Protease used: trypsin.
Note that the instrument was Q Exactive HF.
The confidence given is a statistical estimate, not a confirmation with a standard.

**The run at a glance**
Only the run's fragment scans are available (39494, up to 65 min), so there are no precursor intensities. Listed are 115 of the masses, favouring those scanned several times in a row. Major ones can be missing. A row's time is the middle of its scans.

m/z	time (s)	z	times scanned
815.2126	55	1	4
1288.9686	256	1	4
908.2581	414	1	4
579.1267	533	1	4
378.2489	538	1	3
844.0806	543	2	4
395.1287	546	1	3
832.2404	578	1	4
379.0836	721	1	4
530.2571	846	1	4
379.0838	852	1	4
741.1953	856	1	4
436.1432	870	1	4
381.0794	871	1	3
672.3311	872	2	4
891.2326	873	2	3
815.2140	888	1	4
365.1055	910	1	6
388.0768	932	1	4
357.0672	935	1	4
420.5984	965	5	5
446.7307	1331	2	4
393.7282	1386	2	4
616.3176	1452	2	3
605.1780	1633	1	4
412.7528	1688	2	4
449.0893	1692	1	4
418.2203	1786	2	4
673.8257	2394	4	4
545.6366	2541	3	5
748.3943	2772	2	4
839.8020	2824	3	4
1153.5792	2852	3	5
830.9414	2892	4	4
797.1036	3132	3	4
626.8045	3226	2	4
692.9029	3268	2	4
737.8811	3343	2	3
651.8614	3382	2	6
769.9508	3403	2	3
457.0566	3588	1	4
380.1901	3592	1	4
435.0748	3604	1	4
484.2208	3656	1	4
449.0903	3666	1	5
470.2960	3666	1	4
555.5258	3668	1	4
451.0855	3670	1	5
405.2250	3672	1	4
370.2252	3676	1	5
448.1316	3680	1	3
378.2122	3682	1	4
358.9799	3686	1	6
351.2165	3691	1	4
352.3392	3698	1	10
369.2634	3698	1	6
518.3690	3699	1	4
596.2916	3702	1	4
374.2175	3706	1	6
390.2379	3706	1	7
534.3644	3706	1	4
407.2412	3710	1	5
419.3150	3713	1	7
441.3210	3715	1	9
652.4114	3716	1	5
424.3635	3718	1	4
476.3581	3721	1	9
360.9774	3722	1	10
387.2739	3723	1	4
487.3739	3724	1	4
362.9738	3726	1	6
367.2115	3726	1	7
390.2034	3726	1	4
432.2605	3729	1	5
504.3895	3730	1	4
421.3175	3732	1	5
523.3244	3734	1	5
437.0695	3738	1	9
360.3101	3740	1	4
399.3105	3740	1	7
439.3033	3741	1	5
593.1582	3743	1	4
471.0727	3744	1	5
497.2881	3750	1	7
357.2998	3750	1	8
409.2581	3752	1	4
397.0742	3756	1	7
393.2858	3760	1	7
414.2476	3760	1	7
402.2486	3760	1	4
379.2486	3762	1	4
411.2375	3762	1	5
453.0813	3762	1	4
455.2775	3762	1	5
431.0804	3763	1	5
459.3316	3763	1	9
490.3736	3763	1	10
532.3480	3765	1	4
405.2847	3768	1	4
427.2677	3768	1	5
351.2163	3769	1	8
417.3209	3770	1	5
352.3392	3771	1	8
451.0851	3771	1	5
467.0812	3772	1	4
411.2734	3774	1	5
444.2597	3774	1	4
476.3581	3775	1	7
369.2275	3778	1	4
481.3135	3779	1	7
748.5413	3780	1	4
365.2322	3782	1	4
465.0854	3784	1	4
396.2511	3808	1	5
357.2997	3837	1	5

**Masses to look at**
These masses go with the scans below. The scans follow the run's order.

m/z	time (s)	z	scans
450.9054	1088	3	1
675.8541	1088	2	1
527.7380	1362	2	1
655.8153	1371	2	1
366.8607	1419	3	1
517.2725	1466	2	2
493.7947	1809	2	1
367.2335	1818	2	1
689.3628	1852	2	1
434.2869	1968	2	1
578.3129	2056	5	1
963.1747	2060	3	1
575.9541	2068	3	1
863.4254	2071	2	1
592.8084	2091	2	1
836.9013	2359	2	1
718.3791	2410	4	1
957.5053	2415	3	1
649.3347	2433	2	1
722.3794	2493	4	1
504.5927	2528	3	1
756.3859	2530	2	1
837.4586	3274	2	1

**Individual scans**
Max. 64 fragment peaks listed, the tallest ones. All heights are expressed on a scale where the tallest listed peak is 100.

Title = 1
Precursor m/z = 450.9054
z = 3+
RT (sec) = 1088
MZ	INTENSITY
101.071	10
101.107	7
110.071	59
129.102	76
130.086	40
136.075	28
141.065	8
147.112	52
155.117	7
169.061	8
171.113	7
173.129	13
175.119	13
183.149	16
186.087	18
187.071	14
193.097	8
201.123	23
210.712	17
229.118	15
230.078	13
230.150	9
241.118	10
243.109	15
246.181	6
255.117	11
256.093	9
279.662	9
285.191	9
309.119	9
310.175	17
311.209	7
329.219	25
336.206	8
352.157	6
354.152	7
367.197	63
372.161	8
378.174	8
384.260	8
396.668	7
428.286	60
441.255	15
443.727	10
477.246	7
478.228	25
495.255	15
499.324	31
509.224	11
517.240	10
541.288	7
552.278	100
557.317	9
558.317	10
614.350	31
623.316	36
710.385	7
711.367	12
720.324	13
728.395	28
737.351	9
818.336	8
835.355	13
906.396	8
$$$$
Marked peaks: y1 +K (147.11), y2 +Y (310.18), y3 +G (367.20), y4 +Q (495.26), y5 +G (552.28), y6 +A (623.32), y7 +N (737.35), b2 +KT (230.15), b3 +V (329.22), b4 +V (428.29), b5 +A (499.32), b6 +D (614.35), b7 +N (728.40), y1-H2O (129.10), y1-NH3 (130.09), y4-H2O (477.25), y4-NH3 (478.23), y7-NH3 (720.32), y8-NH3 (835.36), y9-NH3 (906.40), b3-H2O (311.21), b7-H2O (710.39), b7-NH3 (711.37), a1 (101.11), int(VA) (171.11), int(TV-CO) (173.13), int(NA) (186.09), int(AD) (187.07), int(TV) (201.12), int(DN) (230.08), int(NAG) (243.11), imm(Q) (101.07), imm(Y) (136.08)
Likeliest peptide: KTVVADNAGQGYK, 99%

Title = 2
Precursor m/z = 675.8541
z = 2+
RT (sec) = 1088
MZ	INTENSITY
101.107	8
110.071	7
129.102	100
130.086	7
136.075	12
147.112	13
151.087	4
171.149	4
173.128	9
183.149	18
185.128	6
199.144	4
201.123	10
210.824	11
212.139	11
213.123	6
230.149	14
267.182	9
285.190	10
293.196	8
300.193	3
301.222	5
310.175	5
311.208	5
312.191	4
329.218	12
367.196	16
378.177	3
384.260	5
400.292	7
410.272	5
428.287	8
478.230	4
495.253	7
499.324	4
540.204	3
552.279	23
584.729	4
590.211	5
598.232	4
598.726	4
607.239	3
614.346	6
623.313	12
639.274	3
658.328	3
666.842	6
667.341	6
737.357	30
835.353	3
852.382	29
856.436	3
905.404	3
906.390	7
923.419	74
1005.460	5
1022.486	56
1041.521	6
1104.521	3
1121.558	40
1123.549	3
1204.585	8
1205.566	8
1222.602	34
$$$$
Same neutral mass as scan 1, in a different charge state and at about the same time. Recurring here: scan 1's b6, y1, y2, y3, y4, y5, y6 and y7.
Marked peaks: y1 +K (147.11), y2 +Y (310.18), y3 +G (367.20), y4 +Q (495.25), y5 +G (552.28), y6 +A (623.31), y7 +N (737.36), y8 +D (852.38), y9 +A (923.42), y10 +V (1022.49), y11 +V (1121.56), y12 +T (1222.60), b2 +KT (230.15), b3 +V (329.22), b4 +V (428.29), b5 +A (499.32), b6 +D (614.35), b9 +NAG (856.44), b11 +QG (1041.52), b12 +Y (1204.59), y1-H2O (129.10), y1-NH3 (130.09), y4-NH3 (478.23), y8-NH3 (835.35), y9-H2O (905.40), y9-NH3 (906.39), y10-NH3 (1005.46), y11-NH3 (1104.52), y12-NH3 (1205.57), b2-H2O (212.14), b2-NH3 (213.12), b3-H2O (311.21), b3-NH3 (312.19), b4-H2O (410.27), a1 (101.11), a3 (301.22), a4 (400.29), precursor-H2O++ (666.84), precursor-NH3++ (667.34), int(VV-CO) (171.15), int(TV-CO) (173.13), int(VV) (199.14), int(TV) (201.12), int(TVV) (300.19), imm(Y) (136.08)
Likeliest peptide: KTVVADNAGQGYK, 99%

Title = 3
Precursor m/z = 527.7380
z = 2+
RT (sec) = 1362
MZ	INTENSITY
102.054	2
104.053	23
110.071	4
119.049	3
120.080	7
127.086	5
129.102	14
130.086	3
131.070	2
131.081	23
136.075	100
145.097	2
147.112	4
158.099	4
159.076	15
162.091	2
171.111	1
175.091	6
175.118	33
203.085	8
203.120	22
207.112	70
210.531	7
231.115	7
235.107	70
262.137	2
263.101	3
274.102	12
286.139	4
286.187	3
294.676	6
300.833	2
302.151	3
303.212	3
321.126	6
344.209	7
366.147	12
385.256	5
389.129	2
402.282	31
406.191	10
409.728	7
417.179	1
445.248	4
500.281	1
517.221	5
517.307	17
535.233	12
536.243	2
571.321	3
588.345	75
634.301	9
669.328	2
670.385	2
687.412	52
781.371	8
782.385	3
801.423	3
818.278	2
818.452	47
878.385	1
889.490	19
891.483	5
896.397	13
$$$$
Marked peaks: y1 +K (147.11), y2 +D (262.14), y4 +GS (406.19), y5 +E (535.23), y6 +V (634.30), y7 +F (781.37), y8 +D (896.40), b2 +SA (159.08), b3 +D (274.10), y1-H2O (129.10), y1-NH3 (130.09), y5-H2O (517.22), y8-H2O (878.39), a2 (131.08), imm(E) (102.05), imm(F) (120.08)
Likeliest peptide: SADFVEGSDK, 90%
Probable co-eluting peptide: YAMVADVKR, charge 2, m/z 526.78; its peaks: y1 (175.12), b2 (235.11), y2 (303.21), b3 (366.15), y3 (402.28), y4 (517.31), y5 (588.35), y6 (687.41), y7 (818.45), y8 (889.49)

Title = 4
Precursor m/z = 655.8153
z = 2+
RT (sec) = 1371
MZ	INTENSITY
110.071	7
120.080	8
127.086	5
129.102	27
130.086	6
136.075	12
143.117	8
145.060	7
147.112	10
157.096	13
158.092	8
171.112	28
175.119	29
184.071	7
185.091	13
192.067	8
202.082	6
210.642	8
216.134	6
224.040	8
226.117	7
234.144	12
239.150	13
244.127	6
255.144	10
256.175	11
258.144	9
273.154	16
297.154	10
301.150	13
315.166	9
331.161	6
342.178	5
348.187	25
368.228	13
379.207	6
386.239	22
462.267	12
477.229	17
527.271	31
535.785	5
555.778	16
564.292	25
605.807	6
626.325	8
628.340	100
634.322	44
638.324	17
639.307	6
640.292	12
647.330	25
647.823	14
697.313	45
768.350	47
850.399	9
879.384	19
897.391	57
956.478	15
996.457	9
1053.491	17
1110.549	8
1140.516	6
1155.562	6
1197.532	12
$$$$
Marked peaks: y1 +K (147.11), y2 +S (234.14), y3 +N (348.19), y4 +E (477.23), y5 +Y (640.29), y6 +G (697.31), y7 +A (768.35), y8 +E (897.39), y9 +V (996.46), y10 +G (1053.49), y11 +S (1140.52), y12 +G (1197.53), b2 +LG (171.11), b3 +S (258.14), b4 +G (315.17), y1-H2O (129.10), y1-NH3 (130.09), y2-H2O (216.13), y3-NH3 (331.16), y8-H2O (879.38), b4-H2O (297.15), a2 (143.12), int(GSG-H2O) (184.07), int(GSG) (202.08), int(SGV-H2O) (226.12), int(SGV) (244.13), int(GSGV) (301.15), imm(Y) (136.08)
Likeliest peptide: LGSGVEAGYENSK, 99%

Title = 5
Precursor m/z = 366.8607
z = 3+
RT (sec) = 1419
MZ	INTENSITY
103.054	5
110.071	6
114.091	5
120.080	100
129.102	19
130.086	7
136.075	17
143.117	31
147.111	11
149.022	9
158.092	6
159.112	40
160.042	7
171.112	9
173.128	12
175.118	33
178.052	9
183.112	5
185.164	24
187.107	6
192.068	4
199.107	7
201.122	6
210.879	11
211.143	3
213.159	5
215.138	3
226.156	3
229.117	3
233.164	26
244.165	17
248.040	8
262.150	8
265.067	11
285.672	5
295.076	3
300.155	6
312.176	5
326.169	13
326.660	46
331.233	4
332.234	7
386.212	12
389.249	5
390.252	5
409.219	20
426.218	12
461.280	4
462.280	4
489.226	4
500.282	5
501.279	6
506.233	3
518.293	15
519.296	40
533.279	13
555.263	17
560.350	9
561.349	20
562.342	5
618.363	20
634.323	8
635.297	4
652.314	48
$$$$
Marked peaks: y1 +R (175.12), y2 +H (312.18), y3 +N (426.22), y4 +E (555.26), y5 +P (652.31), y5++ (326.66), y1-NH3 (158.09), a2 (233.16), int(VPE) (326.17), imm(H) (110.07), imm(F) (120.08)
Likeliest peptide: FISVPENHR, 85%

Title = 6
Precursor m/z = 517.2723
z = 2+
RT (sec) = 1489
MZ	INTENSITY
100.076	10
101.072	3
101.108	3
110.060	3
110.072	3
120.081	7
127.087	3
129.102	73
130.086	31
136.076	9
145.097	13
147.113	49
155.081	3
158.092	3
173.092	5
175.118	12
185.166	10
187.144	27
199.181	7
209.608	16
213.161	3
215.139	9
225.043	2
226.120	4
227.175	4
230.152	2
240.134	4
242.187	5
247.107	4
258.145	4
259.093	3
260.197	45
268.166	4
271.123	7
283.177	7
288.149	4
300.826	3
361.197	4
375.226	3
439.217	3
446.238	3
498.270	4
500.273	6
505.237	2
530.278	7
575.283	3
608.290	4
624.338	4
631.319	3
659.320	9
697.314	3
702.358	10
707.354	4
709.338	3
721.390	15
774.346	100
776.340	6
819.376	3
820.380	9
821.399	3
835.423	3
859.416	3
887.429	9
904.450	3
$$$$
Marked peaks: y1 +K (147.11), y2 +L (260.20), y3 +D (375.23), b2 +MR (288.15), b4 +IE (530.28), b5 +E (659.32), b6 +D (774.35), b7 +L (887.43), y1-H2O (129.10), y1-NH3 (130.09), y2-H2O (242.19), b2-NH3 (271.12), a5 (631.32), int(EE) (259.09), imm(K) (101.11)
Likeliest peptide: MRIEEDLK, 80%

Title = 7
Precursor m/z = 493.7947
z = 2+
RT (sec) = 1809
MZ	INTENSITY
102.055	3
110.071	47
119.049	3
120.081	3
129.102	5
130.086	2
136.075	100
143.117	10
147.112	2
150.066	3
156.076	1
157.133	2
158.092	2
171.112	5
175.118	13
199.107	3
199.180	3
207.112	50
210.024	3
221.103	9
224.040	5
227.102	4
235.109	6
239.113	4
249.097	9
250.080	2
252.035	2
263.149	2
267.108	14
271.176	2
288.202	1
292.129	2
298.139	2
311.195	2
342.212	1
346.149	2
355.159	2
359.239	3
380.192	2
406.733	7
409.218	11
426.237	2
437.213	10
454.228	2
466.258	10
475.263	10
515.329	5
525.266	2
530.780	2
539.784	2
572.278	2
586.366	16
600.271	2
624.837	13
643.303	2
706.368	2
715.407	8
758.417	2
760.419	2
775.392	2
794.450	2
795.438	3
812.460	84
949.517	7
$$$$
Marked peaks: nothing assigned
Likeliest peptide: unassigned

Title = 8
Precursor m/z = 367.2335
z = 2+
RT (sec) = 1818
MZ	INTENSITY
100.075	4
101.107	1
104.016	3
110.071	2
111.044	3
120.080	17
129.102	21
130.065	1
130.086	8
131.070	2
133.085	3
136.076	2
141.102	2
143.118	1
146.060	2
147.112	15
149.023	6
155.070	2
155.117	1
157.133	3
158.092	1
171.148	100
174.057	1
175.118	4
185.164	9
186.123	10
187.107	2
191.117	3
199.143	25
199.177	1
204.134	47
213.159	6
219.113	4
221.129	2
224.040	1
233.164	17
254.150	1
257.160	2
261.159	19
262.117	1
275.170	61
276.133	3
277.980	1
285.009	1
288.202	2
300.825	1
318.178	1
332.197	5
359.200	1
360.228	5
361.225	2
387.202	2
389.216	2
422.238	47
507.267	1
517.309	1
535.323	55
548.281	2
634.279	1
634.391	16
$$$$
Marked peaks: y1 +K (147.11), y2 +G (204.13), y3 +A (275.17), y4 +F (422.24), y5 +I (535.32), y6 +V (634.39), b2 +VV (199.14), y1-H2O (129.10), y1-NH3 (130.09), y2-H2O (186.12), y2-NH3 (187.11), y3-H2O (257.16), a2 (171.15), int(VI-CO) (185.16), int(FA-CO) (191.12), int(VI) (213.16), int(FA) (219.11), int(IF-CO) (233.16), int(IF) (261.16), int(FAG) (276.13), int(IFA) (332.20), int(VIF) (360.23), int(IFAG) (389.22), imm(K) (101.11), imm(F) (120.08)
Likeliest peptide: VVIFAGK, 99%

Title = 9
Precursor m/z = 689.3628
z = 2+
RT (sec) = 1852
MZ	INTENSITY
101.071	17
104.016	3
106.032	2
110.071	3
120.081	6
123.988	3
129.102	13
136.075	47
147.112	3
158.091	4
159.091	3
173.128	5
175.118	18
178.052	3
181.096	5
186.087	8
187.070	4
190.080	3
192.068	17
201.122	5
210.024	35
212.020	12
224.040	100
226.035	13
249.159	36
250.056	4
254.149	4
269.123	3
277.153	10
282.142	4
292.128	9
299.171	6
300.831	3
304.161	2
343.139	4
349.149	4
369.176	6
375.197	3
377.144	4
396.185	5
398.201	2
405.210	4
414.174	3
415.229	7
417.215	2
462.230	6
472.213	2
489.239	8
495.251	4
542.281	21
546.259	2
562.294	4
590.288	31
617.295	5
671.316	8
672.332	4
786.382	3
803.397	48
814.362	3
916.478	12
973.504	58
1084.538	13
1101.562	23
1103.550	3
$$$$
Marked peaks: y1 +R (175.12), y2 +E (304.16), y3 +A (375.20), y4 +N (489.24), y5 +T (590.29), y7 +NV (803.40), y8 +I (916.48), y9 +G (973.50), y10 +Q (1101.56), b2 +LY (277.15), b3 +Q (405.21), b4 +G (462.23), y1-NH3 (158.09), y4-NH3 (472.21), y10-NH3 (1084.54), y10-H2O++ (542.28), b6-NH3 (672.33), a2 (249.16), int(VT-CO) (173.13), int(QG) (186.09), int(VT) (201.12), int(YQ) (292.13), int(QGI) (299.17), int(YQG) (349.15), imm(Q) (101.07), imm(Y) (136.08)
Likeliest peptide: LYQGINVTNAER, 99%

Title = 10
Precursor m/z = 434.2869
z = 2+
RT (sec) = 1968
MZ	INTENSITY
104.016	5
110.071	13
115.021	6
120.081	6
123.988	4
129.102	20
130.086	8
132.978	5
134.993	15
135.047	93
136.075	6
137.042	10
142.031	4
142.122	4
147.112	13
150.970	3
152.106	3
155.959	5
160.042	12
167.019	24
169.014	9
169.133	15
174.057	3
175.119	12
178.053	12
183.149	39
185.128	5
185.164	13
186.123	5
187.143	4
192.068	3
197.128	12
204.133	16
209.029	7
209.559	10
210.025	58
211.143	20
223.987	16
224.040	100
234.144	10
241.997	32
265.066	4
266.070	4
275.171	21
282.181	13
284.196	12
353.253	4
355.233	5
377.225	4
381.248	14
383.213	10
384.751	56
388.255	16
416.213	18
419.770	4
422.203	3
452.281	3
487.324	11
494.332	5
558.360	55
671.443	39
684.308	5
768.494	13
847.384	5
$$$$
Marked peaks: y1 +K (147.11), y2 +G (204.13), y3 +A (275.17), y4 +I (388.26), y5 +V (487.32), y6 +A (558.36), y7 +L (671.44), y8 +P (768.49), y8++ (384.75), b2 +VP (197.13), b4 +LA (381.25), y1-H2O (129.10), y1-NH3 (130.09), y2-H2O (186.12), a2 (169.13), a4 (353.25), int(PLA) (282.18), int(LAV) (284.20), int(AVIA) (355.23), int(PLAVI) (494.33)
Likeliest peptide: VPLAVIAGK, 99%

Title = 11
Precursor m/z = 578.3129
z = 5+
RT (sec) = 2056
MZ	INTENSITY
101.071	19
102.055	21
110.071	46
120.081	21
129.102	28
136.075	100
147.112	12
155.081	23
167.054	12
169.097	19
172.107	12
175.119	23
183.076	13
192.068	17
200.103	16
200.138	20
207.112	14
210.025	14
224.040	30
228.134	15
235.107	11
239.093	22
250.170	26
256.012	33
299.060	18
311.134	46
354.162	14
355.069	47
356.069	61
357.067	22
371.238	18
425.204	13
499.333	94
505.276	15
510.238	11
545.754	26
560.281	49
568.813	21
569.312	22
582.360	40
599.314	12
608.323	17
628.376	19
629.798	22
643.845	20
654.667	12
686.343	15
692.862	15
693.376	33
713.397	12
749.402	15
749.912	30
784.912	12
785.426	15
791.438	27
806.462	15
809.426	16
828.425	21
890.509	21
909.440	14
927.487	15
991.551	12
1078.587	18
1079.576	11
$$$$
Marked peaks: y1 +K (147.11), y4 +PVR (499.33), y4++ (250.17), y5 +E (628.38), y6 +Y (791.44), y7 +V (890.51), y8 +T (991.55), y9 +S (1078.59), y10++ +H (608.32), y11++ +A (643.85), y12++ +V (693.38), y13++ +I (749.91), y14++ +L (806.46), b2 +QA (200.10), y1-H2O (129.10), y10-H2O++ (599.31), b2-NH3 (183.08), b3-NH3 (311.13), b9-H2O++ (510.24), b10-H2O++ (545.75), b12-H2O++ (629.80), b13-H2O++ (686.34), b16-NH3++ (828.43), a1 (101.07), a2 (172.11), int(AP) (169.10), int(QV-CO) (200.14), int(QV) (228.13), imm(E) (102.06), imm(H) (110.07), imm(Y) (136.08)
Likeliest peptide: QAQVVMHDQAPALIVAHSTVYEPVRK, 99%

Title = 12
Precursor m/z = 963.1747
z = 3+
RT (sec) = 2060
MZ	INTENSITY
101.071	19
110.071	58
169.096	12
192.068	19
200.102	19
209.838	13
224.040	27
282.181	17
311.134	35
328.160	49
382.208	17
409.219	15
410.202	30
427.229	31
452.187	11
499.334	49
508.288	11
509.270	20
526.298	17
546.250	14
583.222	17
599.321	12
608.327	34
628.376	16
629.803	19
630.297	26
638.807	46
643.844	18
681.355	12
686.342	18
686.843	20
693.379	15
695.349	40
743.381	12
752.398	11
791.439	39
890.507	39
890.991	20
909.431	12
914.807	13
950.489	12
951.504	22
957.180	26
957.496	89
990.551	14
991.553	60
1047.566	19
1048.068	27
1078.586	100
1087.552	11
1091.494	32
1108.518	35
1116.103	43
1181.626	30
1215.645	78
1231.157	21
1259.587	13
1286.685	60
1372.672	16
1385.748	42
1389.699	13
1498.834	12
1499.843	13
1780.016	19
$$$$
Same neutral mass as scan 11, in a different charge state and at about the same time. The peaks in common include scan 11's y5, y6, y7, y8, y9, y10++, y11++ and y12++.
Marked peaks: y4 (499.33), y5 +E (628.38), y6 +Y (791.44), y7 +V (890.51), y8 +T (991.55), y9 +S (1078.59), y10 +H (1215.65), y10++ (608.33), y11 +A (1286.69), y11++ (643.84), y12 +V (1385.75), y12++ (693.38), y13 +I (1498.83), y16 +PAL (1780.02), y19++ +DQA (1047.57), y20++ +H (1116.10), y21++ +M (1181.63), y22++ +V (1231.16), b2 +QA (200.10), b3 +Q (328.16), b4 +V (427.23), b5 +V (526.30), b8 +MHD (909.43), b10 +QA (1108.52), b12++ +PA (638.81), b13 +L (1389.70), b13++ (695.35), y10-H2O++ (599.32), b3-NH3 (311.13), b4-H2O (409.22), b4-NH3 (410.20), b5-H2O (508.29), b5-NH3 (509.27), b10-NH3 (1091.49), b10-NH3++ (546.25), b12-NH3 (1259.59), b12-H2O++ (629.80), b12-NH3++ (630.30), b13-NH3 (1372.67), b13-H2O++ (686.34), b13-NH3++ (686.84), b14-NH3++ (743.38), a1 (101.07), precursor-H2O+++ (957.18), precursor-NH3+++ (957.50), int(AP) (169.10), int(PAL) (282.18), int(HDQA) (452.19), imm(H) (110.07), y19++ iso1 (1048.07), y13 iso1 (1499.84)
Likeliest peptide: QAQVVMHDQAPALIVAHSTVYEPVRK, 90%

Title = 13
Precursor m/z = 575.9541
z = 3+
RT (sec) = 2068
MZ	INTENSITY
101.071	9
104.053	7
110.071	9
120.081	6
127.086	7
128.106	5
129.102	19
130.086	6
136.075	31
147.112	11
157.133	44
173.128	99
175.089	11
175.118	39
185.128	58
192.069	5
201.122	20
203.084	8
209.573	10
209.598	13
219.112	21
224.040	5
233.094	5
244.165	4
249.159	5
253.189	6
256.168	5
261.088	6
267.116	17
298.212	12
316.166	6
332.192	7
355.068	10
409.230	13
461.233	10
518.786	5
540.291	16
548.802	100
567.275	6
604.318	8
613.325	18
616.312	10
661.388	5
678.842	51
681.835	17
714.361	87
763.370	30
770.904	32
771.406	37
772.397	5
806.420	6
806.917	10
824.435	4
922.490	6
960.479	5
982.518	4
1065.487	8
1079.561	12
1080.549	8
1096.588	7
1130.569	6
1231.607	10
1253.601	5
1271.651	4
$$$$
Marked peaks: y1 +K (147.11), y3 +GQ (332.19), y4 +E (461.23), y8 (960.48), y10 +GL (1130.57), y11 +T (1231.61), y11++ (616.31), y12++ +M (681.84), y13++ +Y (763.37), b2 +TV (201.12), y1-H2O (129.10), y1-NH3 (130.09), b10-NH3++ (567.28), a2 (173.13), imm(Q) (101.07), imm(M) (104.05), imm(Y) (136.08)
Likeliest peptide: TVYMTGLIRDDEGQK, 99%

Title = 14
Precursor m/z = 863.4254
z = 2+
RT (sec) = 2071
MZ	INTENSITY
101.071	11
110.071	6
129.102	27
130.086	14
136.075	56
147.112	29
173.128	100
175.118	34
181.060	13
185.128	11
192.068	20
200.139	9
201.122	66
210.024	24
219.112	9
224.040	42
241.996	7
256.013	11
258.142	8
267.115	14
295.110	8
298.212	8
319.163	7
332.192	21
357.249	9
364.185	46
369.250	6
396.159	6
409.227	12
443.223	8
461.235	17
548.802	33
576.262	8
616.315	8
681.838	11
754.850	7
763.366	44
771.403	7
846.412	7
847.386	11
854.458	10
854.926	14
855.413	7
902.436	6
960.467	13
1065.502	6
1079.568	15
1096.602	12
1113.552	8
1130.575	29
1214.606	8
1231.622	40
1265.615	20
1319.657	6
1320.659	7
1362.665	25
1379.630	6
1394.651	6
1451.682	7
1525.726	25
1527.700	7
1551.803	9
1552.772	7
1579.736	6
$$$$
The same neutral mass as scan 13, in a different charge state and at about the same time. Recurring here: scan 13's y3, y4, y8, y10, y11, y11++, y12++ and y13++.
Marked peaks: y1 +K (147.11), y3 +GQ (332.19), y4 +E (461.24), y5 +D (576.26), y7 +RD (847.39), y8 +I (960.47), y10 +GL (1130.58), y11 +T (1231.62), y11++ (616.32), y12 +M (1362.67), y12++ (681.84), y13 +Y (1525.73), y13++ (763.37), b2 +TV (201.12), b3 +Y (364.19), b11 (1265.62), b12 +E (1394.65), b13 +G (1451.68), b14 +Q (1579.74), y1-H2O (129.10), y1-NH3 (130.09), y2-NH3 (258.14), y4-H2O (443.22), y10-NH3 (1113.55), y11-NH3 (1214.61), y13-NH3++ (754.85), a2 (173.13), int(YM-CO) (267.12), int(YM) (295.11), int(YMT) (396.16), imm(Q) (101.07), imm(Y) (136.08)
Likeliest peptide: TVYMTGLIRDDEGQK, 99%
Probable co-eluting peptide: LAIAMEPGTYIRPHR, charge 2, m/z 862.97; its peaks: y1 (175.12), b2 (185.13), b3 (298.21), b4 (369.25), y3 (409.23), y9 (1096.60)

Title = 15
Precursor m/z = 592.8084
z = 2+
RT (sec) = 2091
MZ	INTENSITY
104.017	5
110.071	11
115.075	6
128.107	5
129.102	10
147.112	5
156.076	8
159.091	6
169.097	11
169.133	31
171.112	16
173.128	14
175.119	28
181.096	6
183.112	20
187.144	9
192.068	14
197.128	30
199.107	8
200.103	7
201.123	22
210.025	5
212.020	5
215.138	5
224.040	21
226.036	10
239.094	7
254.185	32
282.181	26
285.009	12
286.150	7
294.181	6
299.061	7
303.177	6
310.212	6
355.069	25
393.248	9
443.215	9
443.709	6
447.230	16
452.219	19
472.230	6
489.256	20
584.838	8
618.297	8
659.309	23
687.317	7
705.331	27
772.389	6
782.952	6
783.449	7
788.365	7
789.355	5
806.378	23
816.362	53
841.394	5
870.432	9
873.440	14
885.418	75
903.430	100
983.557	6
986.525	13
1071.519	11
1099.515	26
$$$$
Marked peaks: nothing assigned
Likeliest peptide: no reliable match

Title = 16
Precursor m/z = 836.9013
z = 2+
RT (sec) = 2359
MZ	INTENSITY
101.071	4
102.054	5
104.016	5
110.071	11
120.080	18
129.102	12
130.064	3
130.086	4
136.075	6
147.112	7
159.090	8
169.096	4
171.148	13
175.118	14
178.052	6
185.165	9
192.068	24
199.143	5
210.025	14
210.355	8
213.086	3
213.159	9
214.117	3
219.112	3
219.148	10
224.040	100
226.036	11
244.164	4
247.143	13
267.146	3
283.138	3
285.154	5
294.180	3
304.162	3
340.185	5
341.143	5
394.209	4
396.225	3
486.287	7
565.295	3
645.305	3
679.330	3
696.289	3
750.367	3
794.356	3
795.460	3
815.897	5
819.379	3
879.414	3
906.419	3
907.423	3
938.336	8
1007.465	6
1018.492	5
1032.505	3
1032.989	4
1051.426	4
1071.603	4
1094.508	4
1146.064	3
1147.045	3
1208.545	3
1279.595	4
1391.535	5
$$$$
Marked peaks: y1 +K (147.11), y2 +F (294.18), y5 +EAA (565.30), y6 +N (679.33), y7 +A (750.37), y8 +E (879.41), y10 +GA (1007.47), y11 +S (1094.51), y12 +N (1208.55), y13 +A (1279.60), b2 +VF (247.14), b3 +F (394.21), y1-H2O (129.10), y1-NH3 (130.09), a2 (219.15), imm(E) (102.05), imm(F) (120.08)
Likeliest peptide: VFFANSGAEANEAAFK, 99%

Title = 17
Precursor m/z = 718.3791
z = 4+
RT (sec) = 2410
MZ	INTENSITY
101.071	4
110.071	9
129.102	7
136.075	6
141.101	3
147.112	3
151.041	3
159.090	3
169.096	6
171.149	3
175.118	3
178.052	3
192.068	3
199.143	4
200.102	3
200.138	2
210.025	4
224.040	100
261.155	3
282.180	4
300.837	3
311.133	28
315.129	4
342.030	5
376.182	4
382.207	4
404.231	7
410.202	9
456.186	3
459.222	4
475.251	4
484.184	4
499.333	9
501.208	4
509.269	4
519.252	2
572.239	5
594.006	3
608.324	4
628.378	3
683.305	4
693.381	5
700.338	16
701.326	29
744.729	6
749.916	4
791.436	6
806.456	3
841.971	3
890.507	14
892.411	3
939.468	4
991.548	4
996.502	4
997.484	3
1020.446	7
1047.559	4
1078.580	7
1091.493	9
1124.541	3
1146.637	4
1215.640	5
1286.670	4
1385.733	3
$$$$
Relative to scan 12, the neutral mass is about 17.01 Da lighter. The peaks in common include scan 12's y8, y9, y10, y10++, y11, y12, y12++ and y19++. Shifted by that mass: scan 12's b8 to 892.41, b10 to 1091.49.
Marked peaks: y1 +K (147.11), y4 +PVR (499.33), y5 +E (628.38), y6 +Y (791.44), y7 +V (890.51), y8 +T (991.55), y9 +S (1078.58), y10 +H (1215.64), y10++ (608.32), y11 +A (1286.67), y12 +V (1385.73), y12++ (693.38), y13++ +I (749.92), y14++ +L (806.46), y15++ +A (841.97), y16+++ +P (594.01), y19++ +DQA (1047.56), b3 +(-17.03)-QAQ (311.13), b4 +V (410.20), b5 +V (509.27), b8 +MHD (892.41), b9 +Q (1020.45), b10 +A (1091.49), y1-H2O (129.10), a4 (382.21), int(PAL) (282.18), int(DQA) (315.13), imm(Q) (101.07), imm(H) (110.07), imm(Y) (136.08)
Likeliest peptide: (-17.03)-QAQVVMHDQAPALIVAHSTVYEPVRK, 99%

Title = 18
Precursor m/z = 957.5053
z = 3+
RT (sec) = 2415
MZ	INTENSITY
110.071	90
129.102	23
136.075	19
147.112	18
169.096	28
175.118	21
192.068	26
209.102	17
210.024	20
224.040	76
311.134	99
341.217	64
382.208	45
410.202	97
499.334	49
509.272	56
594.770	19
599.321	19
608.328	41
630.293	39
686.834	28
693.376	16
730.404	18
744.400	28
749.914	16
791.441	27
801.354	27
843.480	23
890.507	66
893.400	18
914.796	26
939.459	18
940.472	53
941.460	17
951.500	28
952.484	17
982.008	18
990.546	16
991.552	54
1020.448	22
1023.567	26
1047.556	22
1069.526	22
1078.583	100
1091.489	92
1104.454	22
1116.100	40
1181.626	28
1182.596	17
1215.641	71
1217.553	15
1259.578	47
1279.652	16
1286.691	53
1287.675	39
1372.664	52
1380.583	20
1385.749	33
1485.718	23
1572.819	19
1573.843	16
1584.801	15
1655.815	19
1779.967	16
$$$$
The same neutral mass as scan 17, at another charge and at about the same time. Shared peaks include scan 17's y9, y10, y10++, y11, y12, y12++, y13++ and y19++.
Marked peaks: y1 +K (147.11), y4 +PVR (499.33), y6 +YE (791.44), y7 +V (890.51), y8 +T (991.55), y9 +S (1078.58), y10 +H (1215.64), y10++ (608.33), y11 +A (1286.69), y12 +V (1385.75), y12++ (693.38), y13++ +I (749.91), y19++ (1047.56), y20++ +H (1116.10), y21++ +M (1181.63), b3 +(-17.03)-QAQ (311.13), b4 +V (410.20), b5 +V (509.27), b9 (1020.45), b10 +A (1091.49), b11++ +P (594.77), b12 +A (1259.58), b12++ (630.29), b13 +L (1372.66), b13++ (686.83), b15 +IV (1584.80), b18++ +AHS (940.47), y1-H2O (129.10), y10-H2O++ (599.32), a4 (382.21), precursor-H2O+++ (951.50), int(AP) (169.10), int(AH) (209.10), imm(H) (110.07), imm(Y) (136.08)
Likeliest peptide: (-17.03)-QAQVVMHDQAPALIVAHSTVYEPVRK, 99%

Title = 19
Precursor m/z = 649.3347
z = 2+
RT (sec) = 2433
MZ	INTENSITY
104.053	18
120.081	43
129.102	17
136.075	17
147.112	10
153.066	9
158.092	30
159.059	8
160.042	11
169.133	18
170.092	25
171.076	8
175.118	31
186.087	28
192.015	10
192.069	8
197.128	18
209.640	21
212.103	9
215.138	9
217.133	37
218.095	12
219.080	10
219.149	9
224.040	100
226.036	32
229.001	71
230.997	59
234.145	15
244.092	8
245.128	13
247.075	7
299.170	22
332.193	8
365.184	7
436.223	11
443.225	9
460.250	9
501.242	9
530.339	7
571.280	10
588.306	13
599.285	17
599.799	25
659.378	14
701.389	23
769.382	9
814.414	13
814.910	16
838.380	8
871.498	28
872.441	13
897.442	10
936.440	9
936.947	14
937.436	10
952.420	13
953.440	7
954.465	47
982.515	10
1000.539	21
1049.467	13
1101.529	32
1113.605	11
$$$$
Marked peaks: y1 +K (147.11), y2 +S (234.15), y3 +M (365.18), y4 +A (436.22), y5 +Y (599.29), y7 +AV (769.38), y9 +GA (897.44), y10 +G (954.47), y11 +F (1101.53), y12++ +P (599.80), b2 +VP (197.13), y1-H2O (129.10), y10-NH3 (937.44), a2 (169.13), int(PFGGAA) (501.24), imm(M) (104.05), imm(F) (120.08), imm(Y) (136.08)
Likeliest peptide: VPFGGAAVYAMSK, 99%
Probable co-eluting peptide: NALEGLLQQQGK, charge 2, m/z 649.86; its peaks: b2 (186.09), b3 (299.17), y3 (332.19), y4 (460.25), y5 (588.31), y6 (701.39), y8 (871.50), y9 (1000.54)

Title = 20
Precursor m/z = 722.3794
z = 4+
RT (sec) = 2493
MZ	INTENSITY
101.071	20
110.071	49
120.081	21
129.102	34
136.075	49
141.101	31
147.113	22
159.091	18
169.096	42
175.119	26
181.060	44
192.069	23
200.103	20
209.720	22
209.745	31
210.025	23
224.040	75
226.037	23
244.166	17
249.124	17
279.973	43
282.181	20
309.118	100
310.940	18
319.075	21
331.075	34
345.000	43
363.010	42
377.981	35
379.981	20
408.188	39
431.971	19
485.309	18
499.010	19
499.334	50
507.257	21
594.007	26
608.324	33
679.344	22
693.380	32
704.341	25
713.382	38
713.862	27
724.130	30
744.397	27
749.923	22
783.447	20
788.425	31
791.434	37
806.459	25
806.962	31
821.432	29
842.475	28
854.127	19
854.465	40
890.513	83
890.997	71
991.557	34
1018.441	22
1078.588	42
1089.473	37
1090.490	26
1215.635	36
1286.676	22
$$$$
Compared with scan 18, this peptide measures about 15.99 Da heavier. The peaks in common include scan 18's y7, y8, y9, y10, y10++, y11, y12++ and y13++.
Marked peaks: y1 +K (147.11), y4 +PVR (499.33), y6 +YE (791.43), y7 +V (890.51), y8 +T (991.56), y9 +S (1078.59), y10 +H (1215.64), y10++ (608.32), y11 +A (1286.68), y12++ +V (693.38), y13++ +I (749.92), y14++ +L (806.46), y16+++ +PA (594.01), y20+++ (744.40), y1-H2O (129.10), b9-H2O (1018.44), b10-H2O (1089.47), int(PAL) (282.18), imm(Q) (101.07), imm(H) (110.07), imm(Y) (136.08), y14++ iso1 (806.96)
Likeliest peptide: (-17.03)-QAQVVM(+15.99)HDQAPALIVAHSTVYEPVRK, 99%

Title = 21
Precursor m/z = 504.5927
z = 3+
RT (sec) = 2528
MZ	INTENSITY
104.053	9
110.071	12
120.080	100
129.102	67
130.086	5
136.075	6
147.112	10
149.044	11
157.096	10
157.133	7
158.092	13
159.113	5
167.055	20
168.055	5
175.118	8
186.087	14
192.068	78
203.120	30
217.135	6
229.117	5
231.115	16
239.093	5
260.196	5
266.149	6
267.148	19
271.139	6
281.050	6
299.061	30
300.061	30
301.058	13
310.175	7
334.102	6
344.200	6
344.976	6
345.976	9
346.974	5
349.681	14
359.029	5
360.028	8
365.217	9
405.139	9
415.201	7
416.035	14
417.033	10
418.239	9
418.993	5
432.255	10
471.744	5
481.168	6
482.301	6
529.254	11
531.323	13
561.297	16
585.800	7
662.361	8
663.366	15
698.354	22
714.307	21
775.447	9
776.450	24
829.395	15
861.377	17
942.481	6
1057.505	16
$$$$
Marked peaks: y1 +R (175.12), y4 +SIG (432.26), y5 +E (561.30), y6 +H (698.35), y6++ (349.68), y7 +M (829.40), y7++ (415.20), y8 +L (942.48), y8++ (471.74), y9 +D (1057.51), y9++ (529.25), y10++ +I (585.80), b2 +GV (157.10), b3 +N (271.14), y1-NH3 (158.09), a2 (129.10), imm(M) (104.05), imm(H) (110.07)
Likeliest peptide: GVNAIDLMHESIGR, 99%
Probable co-eluting peptide: MVLMIVSGR, charge 2, m/z 503.28; its peaks: b2 (231.12), b3 (344.20), y4 (418.24), y5 (531.32), y6 (662.36), y7 (775.45)

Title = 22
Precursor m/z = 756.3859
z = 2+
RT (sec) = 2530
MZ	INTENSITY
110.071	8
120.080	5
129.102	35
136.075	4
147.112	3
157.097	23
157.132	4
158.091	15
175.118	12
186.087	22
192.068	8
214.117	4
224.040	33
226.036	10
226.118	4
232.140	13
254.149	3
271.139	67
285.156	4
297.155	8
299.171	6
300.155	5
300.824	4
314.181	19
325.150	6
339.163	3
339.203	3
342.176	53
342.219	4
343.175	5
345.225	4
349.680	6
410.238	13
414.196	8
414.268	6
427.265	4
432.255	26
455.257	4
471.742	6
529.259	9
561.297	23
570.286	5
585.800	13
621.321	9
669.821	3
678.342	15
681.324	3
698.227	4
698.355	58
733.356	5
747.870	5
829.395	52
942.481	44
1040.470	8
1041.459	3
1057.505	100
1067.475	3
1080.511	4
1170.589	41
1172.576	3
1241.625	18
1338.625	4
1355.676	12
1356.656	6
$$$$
Same neutral mass as scan 21, at another charge and at about the same time. The peaks in common include that scan's y5, y6, y7, y8, y8++, y9, y9++ and y10++.
Marked peaks: y1 +R (175.12), y2 +G (232.14), y3 +I (345.23), y4 +S (432.26), y5 +E (561.30), y6 +H (698.36), y7 +M (829.40), y8 +L (942.48), y8++ (471.74), y9 +D (1057.51), y9++ (529.26), y10 +I (1170.59), y10++ (585.80), y11 +A (1241.63), y11++ (621.32), y12 +N (1355.68), y12++ (678.34), b2 +GV (157.10), b3 +N (271.14), b4 +A (342.18), b5 +I (455.26), b6 +D (570.29), b10 (1080.51), y1-NH3 (158.09), y6-NH3 (681.32), y9-NH3 (1040.47), y12-NH3++ (669.82), b4-NH3 (325.15), a2 (129.10), a4 (314.18), a5 (427.27), precursor-NH3++ (747.87), int(NA) (186.09), int(VN) (214.12), int(VNA) (285.16), int(NAI) (299.17), int(AID) (300.16), int(NAID) (414.20), imm(H) (110.07)
Likeliest peptide: GVNAIDLMHESIGR, 99%

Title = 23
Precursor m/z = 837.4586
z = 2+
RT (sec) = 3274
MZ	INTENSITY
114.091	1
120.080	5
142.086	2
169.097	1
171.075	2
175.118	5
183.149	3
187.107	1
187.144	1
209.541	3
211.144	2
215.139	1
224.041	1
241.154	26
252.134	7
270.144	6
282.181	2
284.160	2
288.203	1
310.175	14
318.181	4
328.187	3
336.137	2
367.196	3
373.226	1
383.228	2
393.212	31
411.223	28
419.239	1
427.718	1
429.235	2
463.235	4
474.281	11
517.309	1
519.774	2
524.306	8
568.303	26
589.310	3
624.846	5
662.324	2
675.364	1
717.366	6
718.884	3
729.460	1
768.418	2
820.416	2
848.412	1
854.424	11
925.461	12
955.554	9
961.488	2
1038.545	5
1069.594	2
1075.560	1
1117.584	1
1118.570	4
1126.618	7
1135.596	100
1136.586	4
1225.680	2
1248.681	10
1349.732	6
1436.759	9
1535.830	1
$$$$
Marked peaks: y1 +R (175.12), y5 (517.31), y7 +LV (729.46), y9 +PE (955.55), y10 +N (1069.59), y11 +G (1126.62), y12 +V (1225.68), b3 +IGF (318.18), imm(F) (120.08)
Likeliest peptide: IGFMVGNPELVSALAR, 90%

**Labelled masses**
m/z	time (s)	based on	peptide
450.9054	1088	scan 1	KTVVADNAGQGYK
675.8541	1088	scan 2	KTVVADNAGQGYK
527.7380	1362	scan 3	SADFVEGSDK
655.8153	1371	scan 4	LGSGVEAGYENSK
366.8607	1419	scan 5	FISVPENHR
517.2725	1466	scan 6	MRIEEDLK (uncertain)
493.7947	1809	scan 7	unlabelled
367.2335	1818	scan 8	VVIFAGK
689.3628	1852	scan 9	LYQGINVTNAER
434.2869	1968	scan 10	VPLAVIAGK
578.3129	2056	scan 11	QAQVVMHDQAPALIVAHSTVYEPVRK
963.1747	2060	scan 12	QAQVVMHDQAPALIVAHSTVYEPVRK
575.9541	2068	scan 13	TVYMTGLIRDDEGQK
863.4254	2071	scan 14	TVYMTGLIRDDEGQK
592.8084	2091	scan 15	unlabelled
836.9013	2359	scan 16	VFFANSGAEANEAAFK
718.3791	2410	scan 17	(-17.03)-QAQVVMHDQAPALIVAHSTVYEPVRK
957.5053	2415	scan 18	(-17.03)-QAQVVMHDQAPALIVAHSTVYEPVRK
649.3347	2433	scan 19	VPFGGAAVYAMSK
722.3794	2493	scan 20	(-17.03)-QAQVVM(+15.99)HDQAPALIVAHSTVYEPVRK
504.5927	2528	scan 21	GVNAIDLMHESIGR
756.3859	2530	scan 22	GVNAIDLMHESIGR
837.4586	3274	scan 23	IGFMVGNPELVSALAR